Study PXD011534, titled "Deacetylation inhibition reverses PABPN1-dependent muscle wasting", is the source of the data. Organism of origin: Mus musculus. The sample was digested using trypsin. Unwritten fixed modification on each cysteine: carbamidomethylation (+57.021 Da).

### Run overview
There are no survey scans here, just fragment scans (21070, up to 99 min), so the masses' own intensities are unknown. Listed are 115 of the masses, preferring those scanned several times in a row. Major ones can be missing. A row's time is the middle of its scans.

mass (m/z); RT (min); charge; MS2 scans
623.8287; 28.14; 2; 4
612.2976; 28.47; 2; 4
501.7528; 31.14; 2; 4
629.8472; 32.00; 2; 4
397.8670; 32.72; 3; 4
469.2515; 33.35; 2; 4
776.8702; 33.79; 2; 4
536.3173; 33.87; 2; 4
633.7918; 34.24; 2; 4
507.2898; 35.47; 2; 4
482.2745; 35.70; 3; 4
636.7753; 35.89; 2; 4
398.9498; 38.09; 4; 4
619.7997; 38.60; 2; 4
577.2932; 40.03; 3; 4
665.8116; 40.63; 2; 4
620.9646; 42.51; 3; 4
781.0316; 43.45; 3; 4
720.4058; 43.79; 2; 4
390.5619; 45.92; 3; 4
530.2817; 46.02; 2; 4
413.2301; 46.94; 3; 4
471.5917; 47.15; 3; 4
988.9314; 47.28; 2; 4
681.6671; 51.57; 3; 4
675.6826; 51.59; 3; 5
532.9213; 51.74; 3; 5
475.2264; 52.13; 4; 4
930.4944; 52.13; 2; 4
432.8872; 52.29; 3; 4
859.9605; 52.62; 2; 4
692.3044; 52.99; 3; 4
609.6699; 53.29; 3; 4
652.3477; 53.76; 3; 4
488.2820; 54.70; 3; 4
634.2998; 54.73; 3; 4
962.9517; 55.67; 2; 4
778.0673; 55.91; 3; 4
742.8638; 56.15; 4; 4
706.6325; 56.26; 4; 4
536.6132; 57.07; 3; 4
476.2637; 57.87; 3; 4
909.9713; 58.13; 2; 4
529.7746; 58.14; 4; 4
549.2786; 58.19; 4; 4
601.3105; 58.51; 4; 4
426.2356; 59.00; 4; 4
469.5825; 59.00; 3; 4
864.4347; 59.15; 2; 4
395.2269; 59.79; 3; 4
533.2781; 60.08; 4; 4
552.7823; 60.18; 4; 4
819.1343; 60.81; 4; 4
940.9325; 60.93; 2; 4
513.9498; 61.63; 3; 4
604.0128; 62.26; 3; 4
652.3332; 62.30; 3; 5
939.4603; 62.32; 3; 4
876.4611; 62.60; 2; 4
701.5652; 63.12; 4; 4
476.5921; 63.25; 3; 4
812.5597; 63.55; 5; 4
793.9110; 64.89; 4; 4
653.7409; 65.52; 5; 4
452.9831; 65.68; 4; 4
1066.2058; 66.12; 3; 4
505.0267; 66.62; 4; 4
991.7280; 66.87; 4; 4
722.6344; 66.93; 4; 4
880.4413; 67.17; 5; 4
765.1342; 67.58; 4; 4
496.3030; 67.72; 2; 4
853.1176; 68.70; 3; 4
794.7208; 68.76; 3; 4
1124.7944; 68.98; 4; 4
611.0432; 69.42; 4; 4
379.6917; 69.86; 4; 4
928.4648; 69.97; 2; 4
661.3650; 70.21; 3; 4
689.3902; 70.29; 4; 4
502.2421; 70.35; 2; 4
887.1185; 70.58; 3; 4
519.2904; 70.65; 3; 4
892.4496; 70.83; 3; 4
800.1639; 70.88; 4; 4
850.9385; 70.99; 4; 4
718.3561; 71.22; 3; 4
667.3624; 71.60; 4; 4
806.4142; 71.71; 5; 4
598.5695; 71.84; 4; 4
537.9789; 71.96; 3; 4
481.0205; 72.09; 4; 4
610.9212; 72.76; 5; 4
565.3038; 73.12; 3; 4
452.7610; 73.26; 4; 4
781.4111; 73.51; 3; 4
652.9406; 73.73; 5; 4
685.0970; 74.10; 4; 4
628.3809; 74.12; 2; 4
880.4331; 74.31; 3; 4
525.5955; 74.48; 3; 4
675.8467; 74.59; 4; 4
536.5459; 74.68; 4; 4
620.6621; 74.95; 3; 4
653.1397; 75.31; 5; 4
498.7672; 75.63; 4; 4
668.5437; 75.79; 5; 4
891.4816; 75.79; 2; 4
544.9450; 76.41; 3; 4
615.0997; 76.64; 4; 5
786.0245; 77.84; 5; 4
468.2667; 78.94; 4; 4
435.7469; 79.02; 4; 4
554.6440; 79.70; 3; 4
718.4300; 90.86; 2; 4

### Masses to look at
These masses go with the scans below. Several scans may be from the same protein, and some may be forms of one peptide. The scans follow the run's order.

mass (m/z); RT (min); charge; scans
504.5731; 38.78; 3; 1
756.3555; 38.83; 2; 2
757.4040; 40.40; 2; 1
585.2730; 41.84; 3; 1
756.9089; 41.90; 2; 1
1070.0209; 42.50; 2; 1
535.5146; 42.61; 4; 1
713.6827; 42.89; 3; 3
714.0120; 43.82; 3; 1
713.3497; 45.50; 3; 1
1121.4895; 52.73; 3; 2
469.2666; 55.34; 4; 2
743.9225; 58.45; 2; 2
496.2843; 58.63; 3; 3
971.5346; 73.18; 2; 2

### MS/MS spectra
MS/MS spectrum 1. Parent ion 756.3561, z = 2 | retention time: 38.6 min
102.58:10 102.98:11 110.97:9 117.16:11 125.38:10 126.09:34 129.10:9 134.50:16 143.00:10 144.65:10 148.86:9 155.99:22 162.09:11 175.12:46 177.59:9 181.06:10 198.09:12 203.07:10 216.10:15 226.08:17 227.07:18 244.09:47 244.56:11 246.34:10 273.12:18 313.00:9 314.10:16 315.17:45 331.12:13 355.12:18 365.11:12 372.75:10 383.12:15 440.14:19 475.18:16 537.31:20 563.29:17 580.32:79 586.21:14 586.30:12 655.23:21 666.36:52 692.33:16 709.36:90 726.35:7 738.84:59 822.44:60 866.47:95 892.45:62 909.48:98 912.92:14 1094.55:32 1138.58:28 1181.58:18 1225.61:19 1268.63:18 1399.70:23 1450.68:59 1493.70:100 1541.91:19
Interpretation: QDSSGQSLESFK[+43.0058]R (prob. 85%)
Matched peaks:
909.48	y7
709.36	y5
580.32	y4
892.45	y7-NH3
822.44	y6
244.09	b2
175.12	y1
1094.55	y9
1181.58	y10
273.12	int SGQ
227.07	b2-NH3
1268.63	y11
226.08	b2-H2O
563.29	y4-NH3
692.33	y12^2
314.10	b3-NH3
475.18	b5
216.10	a2
586.21	b6-NH3
331.12	b3
203.07	int DS

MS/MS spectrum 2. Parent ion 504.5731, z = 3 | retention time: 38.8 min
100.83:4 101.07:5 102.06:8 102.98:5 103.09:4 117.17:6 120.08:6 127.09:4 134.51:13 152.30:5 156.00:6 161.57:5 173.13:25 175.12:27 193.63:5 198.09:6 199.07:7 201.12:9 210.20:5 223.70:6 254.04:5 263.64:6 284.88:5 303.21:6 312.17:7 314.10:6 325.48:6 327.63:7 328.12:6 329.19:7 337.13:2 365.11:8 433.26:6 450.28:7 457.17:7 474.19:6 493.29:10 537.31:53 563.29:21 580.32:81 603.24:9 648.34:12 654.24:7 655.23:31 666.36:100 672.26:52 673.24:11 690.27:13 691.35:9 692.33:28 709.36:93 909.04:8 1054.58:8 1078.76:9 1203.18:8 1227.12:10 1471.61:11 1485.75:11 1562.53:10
Same neutral mass as scan 1, in a different charge state and at about the same time. The peaks in common include that scan's y1, y4 and y5.
Interpretation: QDSSGQSLESFK[+43.0058]R (prob. 90%)
Matched peaks:
709.36	y5
580.32	y4
672.26	b7-H2O
175.12	y1
173.13	int SL-CO
563.29	y4-NH3
690.27	b7
673.24	b7-NH3
493.29	y3
691.35	y5-H2O
603.24	b6
201.12	int SL
102.06	imm E
457.17	b5-H2O
329.19	y2-NH3
120.08	imm F
314.10	b3-NH3
101.07	a1

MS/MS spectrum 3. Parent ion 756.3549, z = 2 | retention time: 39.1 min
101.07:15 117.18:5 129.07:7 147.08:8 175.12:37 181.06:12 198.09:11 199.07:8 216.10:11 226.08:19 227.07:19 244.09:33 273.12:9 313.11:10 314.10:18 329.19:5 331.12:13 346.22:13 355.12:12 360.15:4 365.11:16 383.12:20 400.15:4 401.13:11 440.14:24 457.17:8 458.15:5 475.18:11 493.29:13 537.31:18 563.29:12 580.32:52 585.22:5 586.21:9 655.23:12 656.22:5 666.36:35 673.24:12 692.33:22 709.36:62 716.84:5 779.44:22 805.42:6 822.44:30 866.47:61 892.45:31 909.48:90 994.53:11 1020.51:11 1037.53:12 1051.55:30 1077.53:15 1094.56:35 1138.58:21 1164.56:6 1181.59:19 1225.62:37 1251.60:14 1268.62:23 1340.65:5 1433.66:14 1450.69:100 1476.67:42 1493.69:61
The same neutral mass as scan 2, at another charge and at about the same time. The peaks in common include scan 2's y1, y3, y4 and y5.
Interpretation: QDSSGQSLESFK[+43.0058]R (prob. 90%)
Matched peaks:
909.48	y7
709.36	y5
580.32	y4
175.12	y1
1094.56	y9
244.09	b2
892.45	y7-NH3
822.44	y6
1268.62	y11
1181.59	y10
227.07	b2-NH3
226.08	b2-H2O
314.10	b3-NH3
1077.53	y9-NH3
101.07	a1
1251.60	y11-NH3
493.29	y3
331.12	b3
346.22	y2
1037.53	y8
563.29	y4-NH3
673.24	b7-NH3
1020.51	y8-NH3
216.10	a2
475.18	b5
401.13	b4-NH3
313.11	b3-H2O
273.12	int SGQ
586.21	b6-NH3
457.17	b5-H2O
1164.56	y10-NH3
805.42	y6-NH3
329.19	y2-NH3
585.22	b6-H2O
458.15	b5-NH3
360.15	int SSGQ
400.15	b4-H2O

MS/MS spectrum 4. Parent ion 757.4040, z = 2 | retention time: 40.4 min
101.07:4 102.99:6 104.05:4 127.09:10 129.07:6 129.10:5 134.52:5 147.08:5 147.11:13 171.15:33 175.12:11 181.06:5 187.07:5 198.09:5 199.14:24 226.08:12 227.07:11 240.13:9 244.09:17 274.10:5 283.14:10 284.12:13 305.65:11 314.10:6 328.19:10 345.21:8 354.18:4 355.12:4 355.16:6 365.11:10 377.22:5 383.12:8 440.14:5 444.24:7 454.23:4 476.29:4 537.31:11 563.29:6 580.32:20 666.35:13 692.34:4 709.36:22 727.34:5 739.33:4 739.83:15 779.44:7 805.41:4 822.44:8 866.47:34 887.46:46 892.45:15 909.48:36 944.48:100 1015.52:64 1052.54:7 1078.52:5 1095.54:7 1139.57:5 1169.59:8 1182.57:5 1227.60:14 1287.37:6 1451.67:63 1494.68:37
Interpretation: VVEK[+42.0106]AGPAENVMVK isolated at M+1 (prob. 99%)
Matched peaks:
944.48	y9
1015.52	y10
887.46	y8
171.15	a2
199.14	b2
147.11	y1
328.19	b3
444.24	y8^2
355.16	int GPAE
377.22	y3
129.10	y1-H2O
476.29	y4
104.05	imm M

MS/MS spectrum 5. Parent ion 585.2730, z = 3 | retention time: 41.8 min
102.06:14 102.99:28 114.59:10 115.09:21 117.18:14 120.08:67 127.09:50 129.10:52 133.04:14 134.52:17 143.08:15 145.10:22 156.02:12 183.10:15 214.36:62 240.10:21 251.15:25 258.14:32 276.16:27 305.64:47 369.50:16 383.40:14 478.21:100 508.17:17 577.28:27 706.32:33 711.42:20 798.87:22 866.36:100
Interpretation: AAEQAVFK[+42.0106]CEVSDEK isolated at M+1 (prob. 90%)
Matched peaks:
478.21	y4
866.36	y7
120.08	imm F
129.10	y1-H2O
706.32	y6
258.14	y2-H2O
276.16	y2
577.28	y5
115.09	a2
143.08	b2
133.04	imm C(cam)
102.06	imm E

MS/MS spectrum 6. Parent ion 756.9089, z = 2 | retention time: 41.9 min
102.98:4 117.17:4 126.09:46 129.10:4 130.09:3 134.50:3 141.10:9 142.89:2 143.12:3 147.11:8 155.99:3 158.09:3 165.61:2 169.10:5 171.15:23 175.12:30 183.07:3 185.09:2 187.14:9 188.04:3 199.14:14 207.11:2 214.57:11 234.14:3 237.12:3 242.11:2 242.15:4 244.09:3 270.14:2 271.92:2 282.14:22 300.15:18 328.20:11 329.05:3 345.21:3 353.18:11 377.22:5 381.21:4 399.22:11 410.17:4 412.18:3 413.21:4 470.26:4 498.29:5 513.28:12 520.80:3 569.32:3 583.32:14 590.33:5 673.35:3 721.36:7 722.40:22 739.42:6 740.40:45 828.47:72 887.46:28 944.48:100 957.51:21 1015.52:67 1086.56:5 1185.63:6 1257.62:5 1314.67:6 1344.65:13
Interpretation: VVEK[+42.0106]AGPAENVMVK (prob. 99%)
Matched peaks:
944.48	y9
1015.52	y10
126.09	imm K(ac)-NH3
887.46	y8
171.15	a2
199.14	b2
399.22	int VEK[+42.0106]
147.11	y1
1185.63	y11
1314.67	y12
498.29	b4
590.33	y5
377.22	y3
470.26	int VEK[+42.0106]A
381.21	int VEK[+42.0106]-H2O
129.10	y1-H2O
130.09	y1-NH3
412.18	int PAEN
569.32	b5
143.12	imm K(ac)

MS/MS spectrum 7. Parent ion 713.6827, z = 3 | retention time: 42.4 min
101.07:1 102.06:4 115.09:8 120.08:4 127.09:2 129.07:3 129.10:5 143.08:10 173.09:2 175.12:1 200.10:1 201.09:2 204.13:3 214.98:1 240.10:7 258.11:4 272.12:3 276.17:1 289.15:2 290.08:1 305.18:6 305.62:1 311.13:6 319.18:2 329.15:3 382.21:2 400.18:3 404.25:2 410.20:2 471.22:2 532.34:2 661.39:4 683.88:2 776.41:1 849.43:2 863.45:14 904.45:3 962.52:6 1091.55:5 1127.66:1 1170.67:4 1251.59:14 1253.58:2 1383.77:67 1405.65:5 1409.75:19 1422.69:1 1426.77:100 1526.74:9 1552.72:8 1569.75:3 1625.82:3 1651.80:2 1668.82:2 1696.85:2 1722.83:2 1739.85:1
Interpretation: AAEQAVFK[+43.0058]CEVSDEKVTGK (prob. 90%)
Matched peaks:
1251.59	y11
863.45	y8
143.08	b2
1552.72	y13-NH3
115.09	a2
962.52	y9
305.18	y3
311.13	int AEQ-H2O
129.10	y1-H2O
1091.55	y10
1405.65	y12-NH3
661.39	y6
120.08	imm F
102.06	imm E
272.12	b3
204.13	y2
1569.75	y13
329.15	int AEQ
400.18	b4
471.22	b5
1651.80	y14-NH3
1668.82	y14
404.25	y4
532.34	y5
1722.83	y15-NH3
776.41	y7
101.07	imm Q
1739.85	y15
1422.69	y12

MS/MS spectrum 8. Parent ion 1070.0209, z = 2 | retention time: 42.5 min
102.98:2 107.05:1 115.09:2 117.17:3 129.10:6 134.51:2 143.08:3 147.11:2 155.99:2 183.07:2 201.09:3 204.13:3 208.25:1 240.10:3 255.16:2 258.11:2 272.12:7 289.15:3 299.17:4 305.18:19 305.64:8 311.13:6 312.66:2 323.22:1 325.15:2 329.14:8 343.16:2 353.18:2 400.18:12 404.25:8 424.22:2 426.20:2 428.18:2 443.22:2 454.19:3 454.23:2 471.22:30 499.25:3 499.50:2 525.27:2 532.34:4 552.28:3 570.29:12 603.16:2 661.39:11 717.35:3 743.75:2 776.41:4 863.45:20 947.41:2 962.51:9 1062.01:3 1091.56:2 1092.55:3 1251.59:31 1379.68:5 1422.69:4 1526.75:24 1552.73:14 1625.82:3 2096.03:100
Interpretation: AAEQAVFK[+42.0106]CEVSDEKVTGK isolated at M+1 (prob. 99%)
Matched peaks:
1251.59	y11
471.22	b5
863.45	y8
305.18	y3
400.18	b4
570.29	b6
661.39	y6
962.51	y9
404.25	y4
329.14	int AEQ
272.12	b3
129.10	y1-H2O
311.13	int AEQ-H2O
776.41	y7
532.34	y5
299.17	int QAV
204.13	y2
143.08	b2
201.09	int AE
717.35	b7
240.10	int EQ-H2O
1092.55	y10 13C
454.19	b5-NH3
552.28	b6-H2O
1091.56	y10
443.22	a5
147.11	y1
115.09	a2
258.11	int EQ

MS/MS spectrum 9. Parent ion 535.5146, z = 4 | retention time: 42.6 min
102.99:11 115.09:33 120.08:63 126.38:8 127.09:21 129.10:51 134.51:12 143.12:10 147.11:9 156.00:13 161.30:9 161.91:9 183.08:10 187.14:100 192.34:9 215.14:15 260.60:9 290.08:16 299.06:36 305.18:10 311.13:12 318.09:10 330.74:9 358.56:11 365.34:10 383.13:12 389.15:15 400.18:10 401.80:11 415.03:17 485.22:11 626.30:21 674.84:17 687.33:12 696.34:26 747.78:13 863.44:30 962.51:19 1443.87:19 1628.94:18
Interpretation: AAEQAVFK[+42.0106]CEVSDEKVTGK isolated at M+1 (prob. 90%)
Matched peaks:
120.08	imm F
129.10	y1-H2O
115.09	a2
863.44	y8
626.30	y11^2
962.51	y9
389.15	int CEV
400.18	b4
305.18	y3
143.12	imm K(ac)
147.11	y1

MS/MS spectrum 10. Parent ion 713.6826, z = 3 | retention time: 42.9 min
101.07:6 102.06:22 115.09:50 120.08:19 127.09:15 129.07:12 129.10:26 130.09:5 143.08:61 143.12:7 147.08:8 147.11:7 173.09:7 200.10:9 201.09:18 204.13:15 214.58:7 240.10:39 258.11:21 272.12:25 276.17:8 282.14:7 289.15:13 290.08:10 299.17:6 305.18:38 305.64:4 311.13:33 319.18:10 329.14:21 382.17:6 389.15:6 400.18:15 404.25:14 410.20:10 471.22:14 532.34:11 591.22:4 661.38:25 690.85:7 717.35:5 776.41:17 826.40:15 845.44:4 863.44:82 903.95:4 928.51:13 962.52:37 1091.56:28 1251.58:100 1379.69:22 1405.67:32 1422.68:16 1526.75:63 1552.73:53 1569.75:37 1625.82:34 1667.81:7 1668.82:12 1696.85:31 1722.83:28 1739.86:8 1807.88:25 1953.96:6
The same precursor as scan 7 and at about the same time. Recurring here: scan 7's y8, y9, y10, y11, y12, y13, y14 and y15.
Interpretation: AAEQAVFK[+43.0058]CEVSDEKVTGK (prob. 90%)
Matched peaks:
1251.58	y11
863.44	y8
143.08	b2
1552.73	y13-NH3
115.09	a2
240.10	int EQ-H2O
305.18	y3
962.52	y9
1569.75	y13
311.13	int AEQ-H2O
1405.67	y12-NH3
1091.56	y10
1722.83	y15-NH3
129.10	y1-H2O
661.38	y6
272.12	b3
102.06	imm E
258.11	int EQ
329.14	int AEQ
120.08	imm F
201.09	int AE
776.41	y7
1422.68	y12
400.18	b4
204.13	y2
826.40	y14-NH3^2
471.22	b5
404.25	y4
1668.82	y14
532.34	y5
319.18	int FK[+43.0058]
290.08	int CE
200.10	int QA
1739.86	y15
147.11	y1
173.09	int AE-CO
101.07	imm Q
382.17	b4-H2O
389.15	int CEV
299.17	int QAV
130.09	y1-NH3
717.35	b7
845.44	y8-H2O

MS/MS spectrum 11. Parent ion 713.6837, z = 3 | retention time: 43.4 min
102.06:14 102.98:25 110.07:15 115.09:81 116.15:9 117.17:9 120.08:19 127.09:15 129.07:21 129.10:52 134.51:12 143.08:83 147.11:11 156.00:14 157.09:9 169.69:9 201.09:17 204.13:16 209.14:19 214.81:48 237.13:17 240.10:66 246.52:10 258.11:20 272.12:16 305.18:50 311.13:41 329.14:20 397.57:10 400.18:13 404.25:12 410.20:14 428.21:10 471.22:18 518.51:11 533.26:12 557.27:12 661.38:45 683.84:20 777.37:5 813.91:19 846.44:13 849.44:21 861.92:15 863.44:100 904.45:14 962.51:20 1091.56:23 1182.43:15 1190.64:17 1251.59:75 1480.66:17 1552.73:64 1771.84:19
Interpretation: AAEQAVFK[+42.0106]CEVSDEKVTGK isolated at M+1 (prob. 99%)
Matched peaks:
863.44	y8
143.08	b2
115.09	a2
1251.59	y11
240.10	int EQ-H2O
129.10	y1-H2O
305.18	y3
661.38	y6
311.13	int AEQ-H2O
1091.56	y10
962.51	y9
258.11	int EQ
329.14	int AEQ
120.08	imm F
471.22	b5
201.09	int AE
272.12	b3
204.13	y2
102.06	imm E
400.18	b4
404.25	y4
147.11	y1
428.21	int EQAV

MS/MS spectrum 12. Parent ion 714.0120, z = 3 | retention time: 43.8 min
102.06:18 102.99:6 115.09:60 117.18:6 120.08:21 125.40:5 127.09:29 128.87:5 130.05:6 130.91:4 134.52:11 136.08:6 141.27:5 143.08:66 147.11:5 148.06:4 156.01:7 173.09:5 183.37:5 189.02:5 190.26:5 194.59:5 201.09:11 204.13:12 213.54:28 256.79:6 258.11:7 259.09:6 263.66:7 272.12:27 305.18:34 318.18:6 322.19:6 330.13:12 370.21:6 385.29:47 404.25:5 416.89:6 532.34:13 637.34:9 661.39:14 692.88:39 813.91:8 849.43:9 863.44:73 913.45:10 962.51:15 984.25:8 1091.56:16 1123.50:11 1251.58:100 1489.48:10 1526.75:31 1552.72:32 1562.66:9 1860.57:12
Interpretation: AAEQ[+0.9840]AVFK[+42.0106]CEVSDEKVTGK isolated at M+1 (prob. 80%) / AAEQAVFK[+42.0106]CEVSDEKVTGK isolated at M+2 (prob. 10%)
Matched peaks (top candidate):
1251.58	y11
863.44	y8
143.08	b2
115.09	a2
305.18	y3
272.12	b3
120.08	imm F
102.06	imm E
1091.56	y10
962.51	y9
661.39	y6
532.34	y5
330.13	int AEQ[+0.9840]
204.13	y2
201.09	int AE
318.18	int FK[+42.0106]
259.09	int EQ[+0.9840]
322.19	y6-H2O^2
404.25	y4
147.11	y1
173.09	int AE-CO

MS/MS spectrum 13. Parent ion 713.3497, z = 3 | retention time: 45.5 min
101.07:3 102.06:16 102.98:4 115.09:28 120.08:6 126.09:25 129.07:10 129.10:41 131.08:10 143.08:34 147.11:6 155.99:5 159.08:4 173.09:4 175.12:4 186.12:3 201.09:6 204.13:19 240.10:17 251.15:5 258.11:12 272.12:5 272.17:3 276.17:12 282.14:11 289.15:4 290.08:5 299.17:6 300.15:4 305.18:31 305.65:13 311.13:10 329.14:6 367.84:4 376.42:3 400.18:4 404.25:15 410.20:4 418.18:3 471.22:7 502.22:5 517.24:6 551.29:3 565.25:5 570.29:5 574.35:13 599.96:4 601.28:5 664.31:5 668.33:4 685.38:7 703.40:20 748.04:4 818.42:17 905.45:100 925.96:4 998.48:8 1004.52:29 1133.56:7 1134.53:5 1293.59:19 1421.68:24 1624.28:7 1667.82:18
Against scan 10, this peptide measures about 1.00 Da lighter. The peaks in common include scan 10's b2, b3, b4, b5, y1, y2, y3 and y4. Shifted by that mass: scan 10's y12 to 1421.68, y14 to 1667.82.
Interpretation: AAEQAVFKCEVSDEK[+42.0106]VTGK (prob. 99%)
Matched peaks:
905.45	y8
129.10	y1-H2O
143.08	b2
305.18	y3
1004.52	y9
115.09	a2
126.09	imm K(ac)-NH3
1421.68	y12
703.40	y6
1293.59	y11
204.13	y2
1667.82	y14
818.42	y7
240.10	int EQ-H2O
102.06	imm E
404.25	y4
574.35	y5
276.17	int FK
258.11	int EQ
282.14	int EK[+42.0106]-H2O
311.13	int AEQ-H2O
131.08	int TG-CO
998.48	y17^2
471.22	b5
1133.56	y10
147.11	y1
329.14	int AEQ
517.24	int KCEV
120.08	imm F
201.09	int AE
299.17	int QAV
1134.53	b10
502.22	int SDEK[+42.0106]
570.29	b6
565.25	int FKCE
272.12	b3
290.08	int CE
300.15	int EK[+42.0106]
400.18	b4
159.08	int TG
173.09	int AE-CO
418.18	int KCE
101.07	imm Q
186.12	y2-H2O

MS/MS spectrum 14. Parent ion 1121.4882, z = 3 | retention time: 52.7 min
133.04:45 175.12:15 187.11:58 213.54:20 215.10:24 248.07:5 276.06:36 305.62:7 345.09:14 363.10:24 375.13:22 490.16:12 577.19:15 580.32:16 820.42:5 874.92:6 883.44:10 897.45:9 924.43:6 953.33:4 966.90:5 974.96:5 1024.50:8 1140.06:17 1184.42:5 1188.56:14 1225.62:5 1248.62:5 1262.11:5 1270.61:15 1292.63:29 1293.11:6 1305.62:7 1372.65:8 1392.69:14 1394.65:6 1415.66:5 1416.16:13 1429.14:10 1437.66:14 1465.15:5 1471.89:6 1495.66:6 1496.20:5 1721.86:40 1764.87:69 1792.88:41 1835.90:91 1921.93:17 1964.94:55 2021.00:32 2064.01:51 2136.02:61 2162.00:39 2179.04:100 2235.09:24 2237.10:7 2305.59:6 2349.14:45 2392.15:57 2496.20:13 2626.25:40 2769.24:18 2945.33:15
Interpretation: none found

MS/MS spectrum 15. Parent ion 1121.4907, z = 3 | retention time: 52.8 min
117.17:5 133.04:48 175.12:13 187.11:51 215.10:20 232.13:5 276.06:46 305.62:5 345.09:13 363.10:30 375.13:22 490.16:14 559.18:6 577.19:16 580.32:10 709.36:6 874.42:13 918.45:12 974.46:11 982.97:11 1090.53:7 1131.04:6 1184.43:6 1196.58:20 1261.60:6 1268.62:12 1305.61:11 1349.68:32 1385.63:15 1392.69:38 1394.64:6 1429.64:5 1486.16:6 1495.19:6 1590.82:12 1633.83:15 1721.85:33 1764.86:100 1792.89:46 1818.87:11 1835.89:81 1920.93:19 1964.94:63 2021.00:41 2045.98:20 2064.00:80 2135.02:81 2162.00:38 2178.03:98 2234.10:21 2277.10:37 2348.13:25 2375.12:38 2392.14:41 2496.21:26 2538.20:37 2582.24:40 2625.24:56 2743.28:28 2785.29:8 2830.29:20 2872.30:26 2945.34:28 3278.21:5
Relative to scan 1, the neutral mass is about 1850.75 Da heavier. Shared peaks include scan 1's y1, y4, y5 and y11.
Interpretation: DVCDSCSFNVDVEAPRQDSSGQSLESFK[+43.0058]R (prob. 60%)
Matched peaks:
1764.86	y15
1835.89	y16
2064.00	y18
1964.94	y17
187.11	a2
133.04	imm C(cam)
276.06	int CD
2392.14	y21
2162.00	y19-NH3
2375.12	y21-NH3
363.10	int CDS
375.13	b3
2045.98	y18-H2O
215.10	b2
1196.58	y21^2
577.19	b5
490.16	b4
175.12	y1
345.09	int CDS-H2O
874.42	y15-NH3^2
918.45	y16^2
1268.62	y11
982.97	y17^2
974.46	y17-NH3^2
1818.87	y16-NH3
580.32	y4
1184.43	b10
1261.60	y22-NH3^2
1486.16	y26-NH3^2
559.18	b5-H2O
709.36	y5
1131.04	y20-NH3^2

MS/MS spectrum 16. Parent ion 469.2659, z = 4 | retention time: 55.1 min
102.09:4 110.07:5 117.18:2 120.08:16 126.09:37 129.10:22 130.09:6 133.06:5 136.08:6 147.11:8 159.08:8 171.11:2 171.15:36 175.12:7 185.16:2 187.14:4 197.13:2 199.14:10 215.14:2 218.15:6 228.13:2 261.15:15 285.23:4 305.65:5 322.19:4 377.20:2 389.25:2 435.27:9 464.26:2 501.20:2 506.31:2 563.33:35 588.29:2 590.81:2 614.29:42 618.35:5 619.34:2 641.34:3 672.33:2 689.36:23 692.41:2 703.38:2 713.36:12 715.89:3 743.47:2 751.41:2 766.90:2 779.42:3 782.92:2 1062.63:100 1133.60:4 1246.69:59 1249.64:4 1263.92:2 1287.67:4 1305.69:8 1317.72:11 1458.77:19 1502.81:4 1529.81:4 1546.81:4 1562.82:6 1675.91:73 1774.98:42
Interpretation: VVLGDRGDYRLEIK[+42.0106]AK (prob. 99%)
Matched peaks:
1062.63	y8
1675.91	y14
1774.98	y15
126.09	imm K(ac)-NH3
171.15	a2
129.10	y1-H2O
199.14	b2
147.11	y1
218.15	y2
136.08	imm Y
130.09	y1-NH3
1562.82	y13
171.11	int LG
743.47	y6
464.26	y11^3

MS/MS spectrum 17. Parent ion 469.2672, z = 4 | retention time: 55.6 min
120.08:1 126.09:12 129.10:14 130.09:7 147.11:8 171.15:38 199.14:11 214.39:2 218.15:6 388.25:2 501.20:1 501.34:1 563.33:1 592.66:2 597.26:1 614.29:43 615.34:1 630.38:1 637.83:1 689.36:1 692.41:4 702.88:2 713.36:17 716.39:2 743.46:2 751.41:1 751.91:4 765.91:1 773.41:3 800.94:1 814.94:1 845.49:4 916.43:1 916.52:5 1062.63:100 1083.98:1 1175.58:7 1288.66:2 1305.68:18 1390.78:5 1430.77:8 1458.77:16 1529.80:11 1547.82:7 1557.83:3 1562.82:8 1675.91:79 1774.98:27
The same precursor as scan 16 and at about the same time. Recurring here: scan 16's b2, y1, y2, y6, y8, y13, y14 and y15.
Interpretation: VVLGDRGDYRLEIK[+42.0106]AK (prob. 99%)
Matched peaks:
1062.63	y8
1675.91	y14
171.15	a2
1774.98	y15
129.10	y1-H2O
126.09	imm K(ac)-NH3
199.14	b2
1562.82	y13
147.11	y1
130.09	y1-NH3
218.15	y2
1390.78	y11
773.41	y13-NH3^2
388.25	y3
743.46	y6
501.34	y4
630.38	y5

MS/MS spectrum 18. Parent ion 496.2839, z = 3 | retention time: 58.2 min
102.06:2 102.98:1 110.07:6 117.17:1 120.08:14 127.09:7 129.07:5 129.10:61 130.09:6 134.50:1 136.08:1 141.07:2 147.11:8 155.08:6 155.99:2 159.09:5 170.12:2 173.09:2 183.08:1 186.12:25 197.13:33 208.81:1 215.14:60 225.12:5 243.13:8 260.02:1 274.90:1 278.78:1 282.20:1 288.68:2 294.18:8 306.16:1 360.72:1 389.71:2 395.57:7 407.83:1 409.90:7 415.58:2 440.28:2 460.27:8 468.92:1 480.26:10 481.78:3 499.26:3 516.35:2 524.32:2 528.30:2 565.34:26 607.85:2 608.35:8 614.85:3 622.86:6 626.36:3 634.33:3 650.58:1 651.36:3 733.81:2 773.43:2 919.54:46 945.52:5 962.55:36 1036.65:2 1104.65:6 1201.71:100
Interpretation: ELPGK[+42.0106]PTIKWFK isolated at M+1 (prob. 99%)
Matched peaks:
129.10	y1-H2O
215.14	a2
919.54	y7
120.08	imm F
480.26	y3
608.35	y4
460.27	y7^2
294.18	y2
147.11	y1
243.13	b2
130.09	y1-NH3
159.09	imm W
225.12	b2-H2O
626.36	int PTIKW
773.43	int PTIKWF
102.06	a1
440.28	int PTIK

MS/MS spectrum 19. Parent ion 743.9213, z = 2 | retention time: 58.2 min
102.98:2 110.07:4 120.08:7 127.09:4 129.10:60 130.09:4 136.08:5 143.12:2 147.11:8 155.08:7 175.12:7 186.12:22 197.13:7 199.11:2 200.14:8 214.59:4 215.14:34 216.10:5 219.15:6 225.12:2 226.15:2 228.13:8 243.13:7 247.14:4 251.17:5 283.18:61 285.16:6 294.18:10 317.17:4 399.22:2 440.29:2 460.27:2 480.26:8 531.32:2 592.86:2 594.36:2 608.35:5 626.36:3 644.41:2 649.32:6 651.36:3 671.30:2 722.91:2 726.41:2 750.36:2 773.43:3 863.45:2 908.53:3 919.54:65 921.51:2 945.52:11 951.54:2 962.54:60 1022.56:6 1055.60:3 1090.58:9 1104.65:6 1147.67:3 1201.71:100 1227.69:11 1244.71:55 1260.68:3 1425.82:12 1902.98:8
Interpretation: ELPGK[+42.0106]PTIKWFK isolated at M+1 (prob. 98%)
Matched peaks:
919.54	y7
129.10	y1-H2O
215.14	a2
294.18	y2
480.26	y3
147.11	y1
120.08	imm F
243.13	b2
608.35	y4
130.09	y1-NH3
773.43	int PTIKWF
626.36	int PTIKW
225.12	b2-H2O
143.12	imm K(ac)
440.29	int PTIK
460.27	y7^2

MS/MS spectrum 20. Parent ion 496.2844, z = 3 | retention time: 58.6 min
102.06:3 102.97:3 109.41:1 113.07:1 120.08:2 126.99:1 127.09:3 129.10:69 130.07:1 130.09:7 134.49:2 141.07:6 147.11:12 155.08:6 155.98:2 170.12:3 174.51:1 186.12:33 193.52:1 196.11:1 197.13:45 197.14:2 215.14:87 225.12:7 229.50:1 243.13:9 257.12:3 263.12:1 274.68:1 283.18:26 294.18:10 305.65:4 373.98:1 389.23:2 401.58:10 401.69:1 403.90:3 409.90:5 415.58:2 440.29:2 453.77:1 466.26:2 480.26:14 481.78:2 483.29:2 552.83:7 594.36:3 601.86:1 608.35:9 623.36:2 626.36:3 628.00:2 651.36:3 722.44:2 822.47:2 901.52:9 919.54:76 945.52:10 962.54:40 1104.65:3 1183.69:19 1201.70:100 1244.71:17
Interpretation: ELPGK[+42.0106]PTIKWFK isolated at M+1 (prob. 99%)
Matched peaks:
215.14	a2
919.54	y7
129.10	y1-H2O
480.26	y3
147.11	y1
294.18	y2
608.35	y4
901.52	y7-H2O
243.13	b2
225.12	b2-H2O
130.09	y1-NH3
626.36	int PTIKW
102.06	a1
440.29	int PTIK
120.08	imm F

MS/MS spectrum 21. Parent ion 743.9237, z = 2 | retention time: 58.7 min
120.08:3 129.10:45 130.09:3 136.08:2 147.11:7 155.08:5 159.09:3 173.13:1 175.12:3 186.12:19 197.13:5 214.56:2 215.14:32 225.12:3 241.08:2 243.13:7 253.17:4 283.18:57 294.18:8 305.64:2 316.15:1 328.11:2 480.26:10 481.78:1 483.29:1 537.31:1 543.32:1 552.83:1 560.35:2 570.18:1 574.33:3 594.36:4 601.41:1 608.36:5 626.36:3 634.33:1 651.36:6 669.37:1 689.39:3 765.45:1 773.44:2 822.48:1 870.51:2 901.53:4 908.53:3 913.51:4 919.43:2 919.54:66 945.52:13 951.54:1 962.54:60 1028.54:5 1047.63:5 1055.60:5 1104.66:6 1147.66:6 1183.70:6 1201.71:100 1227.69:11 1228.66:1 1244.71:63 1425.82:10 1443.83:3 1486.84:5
Interpretation: ELPGK[+43.0058]PTIKWFK (prob. 25%) / ELPGKPTIK[+43.0058]WFK (prob. 10%)
Matched peaks (top candidate):
919.54	y7
1244.71	y10
129.10	y1-H2O
215.14	a2
1227.69	y10-NH3
480.26	y3
294.18	y2
147.11	y1
243.13	b2
1147.66	y9
608.36	y4
1486.84	parent
901.53	y7-H2O
130.09	y1-NH3
159.09	imm W
225.12	b2-H2O
626.36	int PTIKW
120.08	imm F
574.33	y9^2
773.44	int PTIKWF
483.29	int K[+43.0058]PTI
537.31	y8-NH3^2
822.48	y6

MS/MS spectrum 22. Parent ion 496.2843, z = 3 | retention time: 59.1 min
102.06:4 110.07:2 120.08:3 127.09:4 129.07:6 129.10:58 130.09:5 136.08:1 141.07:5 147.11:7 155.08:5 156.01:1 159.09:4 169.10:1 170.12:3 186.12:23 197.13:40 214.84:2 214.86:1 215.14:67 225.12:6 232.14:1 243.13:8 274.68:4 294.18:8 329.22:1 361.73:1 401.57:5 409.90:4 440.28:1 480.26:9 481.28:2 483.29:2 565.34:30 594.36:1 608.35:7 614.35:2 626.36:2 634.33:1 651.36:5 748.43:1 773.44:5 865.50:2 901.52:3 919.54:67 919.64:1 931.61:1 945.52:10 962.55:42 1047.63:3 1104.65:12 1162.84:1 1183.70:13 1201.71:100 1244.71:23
Interpretation: ELPGKPTIK[+43.0058]WFK (prob. 80%)
Matched peaks:
215.14	a2
129.10	y1-H2O
962.55	y7
1244.71	y10
945.52	y7-NH3
480.26	y3
294.18	y2
243.13	b2
147.11	y1
225.12	b2-H2O
130.09	y1-NH3
651.36	y4
102.06	a1
159.09	imm W
120.08	imm F
865.50	y6
614.35	y10-NH3^2
481.28	int PGKPT
483.29	int PTIK[+43.0058]
634.33	y4-NH3
440.28	int KPTI
594.36	int PGKPTI

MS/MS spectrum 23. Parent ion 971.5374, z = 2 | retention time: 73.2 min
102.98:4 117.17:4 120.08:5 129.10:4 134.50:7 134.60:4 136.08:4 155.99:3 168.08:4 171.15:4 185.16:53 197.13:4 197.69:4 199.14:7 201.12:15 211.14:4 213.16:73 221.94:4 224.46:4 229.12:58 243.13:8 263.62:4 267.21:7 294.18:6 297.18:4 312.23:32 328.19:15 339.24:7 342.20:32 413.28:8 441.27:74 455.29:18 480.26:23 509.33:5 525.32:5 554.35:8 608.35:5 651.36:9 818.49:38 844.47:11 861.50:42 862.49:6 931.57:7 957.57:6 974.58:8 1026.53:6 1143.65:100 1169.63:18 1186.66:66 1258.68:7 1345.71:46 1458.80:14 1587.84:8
Interpretation: LVVEISDPDLPLK[+43.0058]WFK (prob. 75%)
Matched peaks:
441.27	b4
213.16	b2
1186.66	y9
229.12	int VE
185.16	a2
861.50	y6
342.20	int VEI
312.23	b3
480.26	y3
1169.63	y9-NH3
328.19	int VVE
201.12	int IS
844.47	y6-NH3
651.36	y4
974.58	y7
554.35	b5
413.28	a4
243.13	int EI
199.14	int VV
294.18	y2
120.08	imm F
171.15	int VV-CO
129.10	y1-H2O
211.14	int LP

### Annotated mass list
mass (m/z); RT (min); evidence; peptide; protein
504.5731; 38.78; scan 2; QDSSGQSLESFK[+43.0058]R; Mybpc2
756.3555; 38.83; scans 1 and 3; QDSSGQSLESFK[+43.0058]R; Mybpc2
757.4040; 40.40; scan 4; VVEK[+42.0106]AGPAENVMVK isolated at M+1; Mybpc2
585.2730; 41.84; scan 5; AAEQAVFK[+42.0106]CEVSDEK isolated at M+1; Mybpc2
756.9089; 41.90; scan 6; VVEK[+42.0106]AGPAENVMVK; Mybpc2
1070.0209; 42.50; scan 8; AAEQAVFK[+42.0106]CEVSDEKVTGK isolated at M+1; Mybpc2
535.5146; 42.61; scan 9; AAEQAVFK[+42.0106]CEVSDEKVTGK isolated at M+1; Mybpc2
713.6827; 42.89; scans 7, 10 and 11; AAEQAVFK[+42.0106]CEVSDEKVTGK isolated at M+1; Mybpc2
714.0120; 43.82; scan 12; AAEQ[+0.9840]AVFK[+42.0106]CEVSDEKVTGK isolated at M+1 (uncertain); Mybpc2
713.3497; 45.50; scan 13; AAEQAVFKCEVSDEK[+42.0106]VTGK; Mybpc2
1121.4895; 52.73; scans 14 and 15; DVCDSCSFNVDVEAPRQDSSGQSLESFK[+43.0058]R (uncertain); Mybpc2, if the peptide is right
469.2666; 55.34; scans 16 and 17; VVLGDRGDYRLEIK[+42.0106]AK; Mybpc2
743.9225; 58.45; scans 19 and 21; ELPGK[+42.0106]PTIKWFK isolated at M+1; Mybpc2
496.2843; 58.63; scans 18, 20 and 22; ELPGK[+42.0106]PTIKWFK isolated at M+1; Mybpc2
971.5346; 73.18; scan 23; LVVEISDPDLPLK[+43.0058]WFK (uncertain); Mybpc2, if the peptide is right

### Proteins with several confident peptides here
- Scans 1, 2, 3, 4, 5, 6, 7, 8, 9, 10, 11, 12, 13, 16, 17, 18, 19 and 20: 6 peptides of Myosin-binding protein C, fast-type (Mybpc2, Q5XKE0). These scans cover residues 75-86, 122-137, 154-166, 447-465 and 924-937 of its 1136 residues. Scans 15, 21, 22 and 23 may belong here too.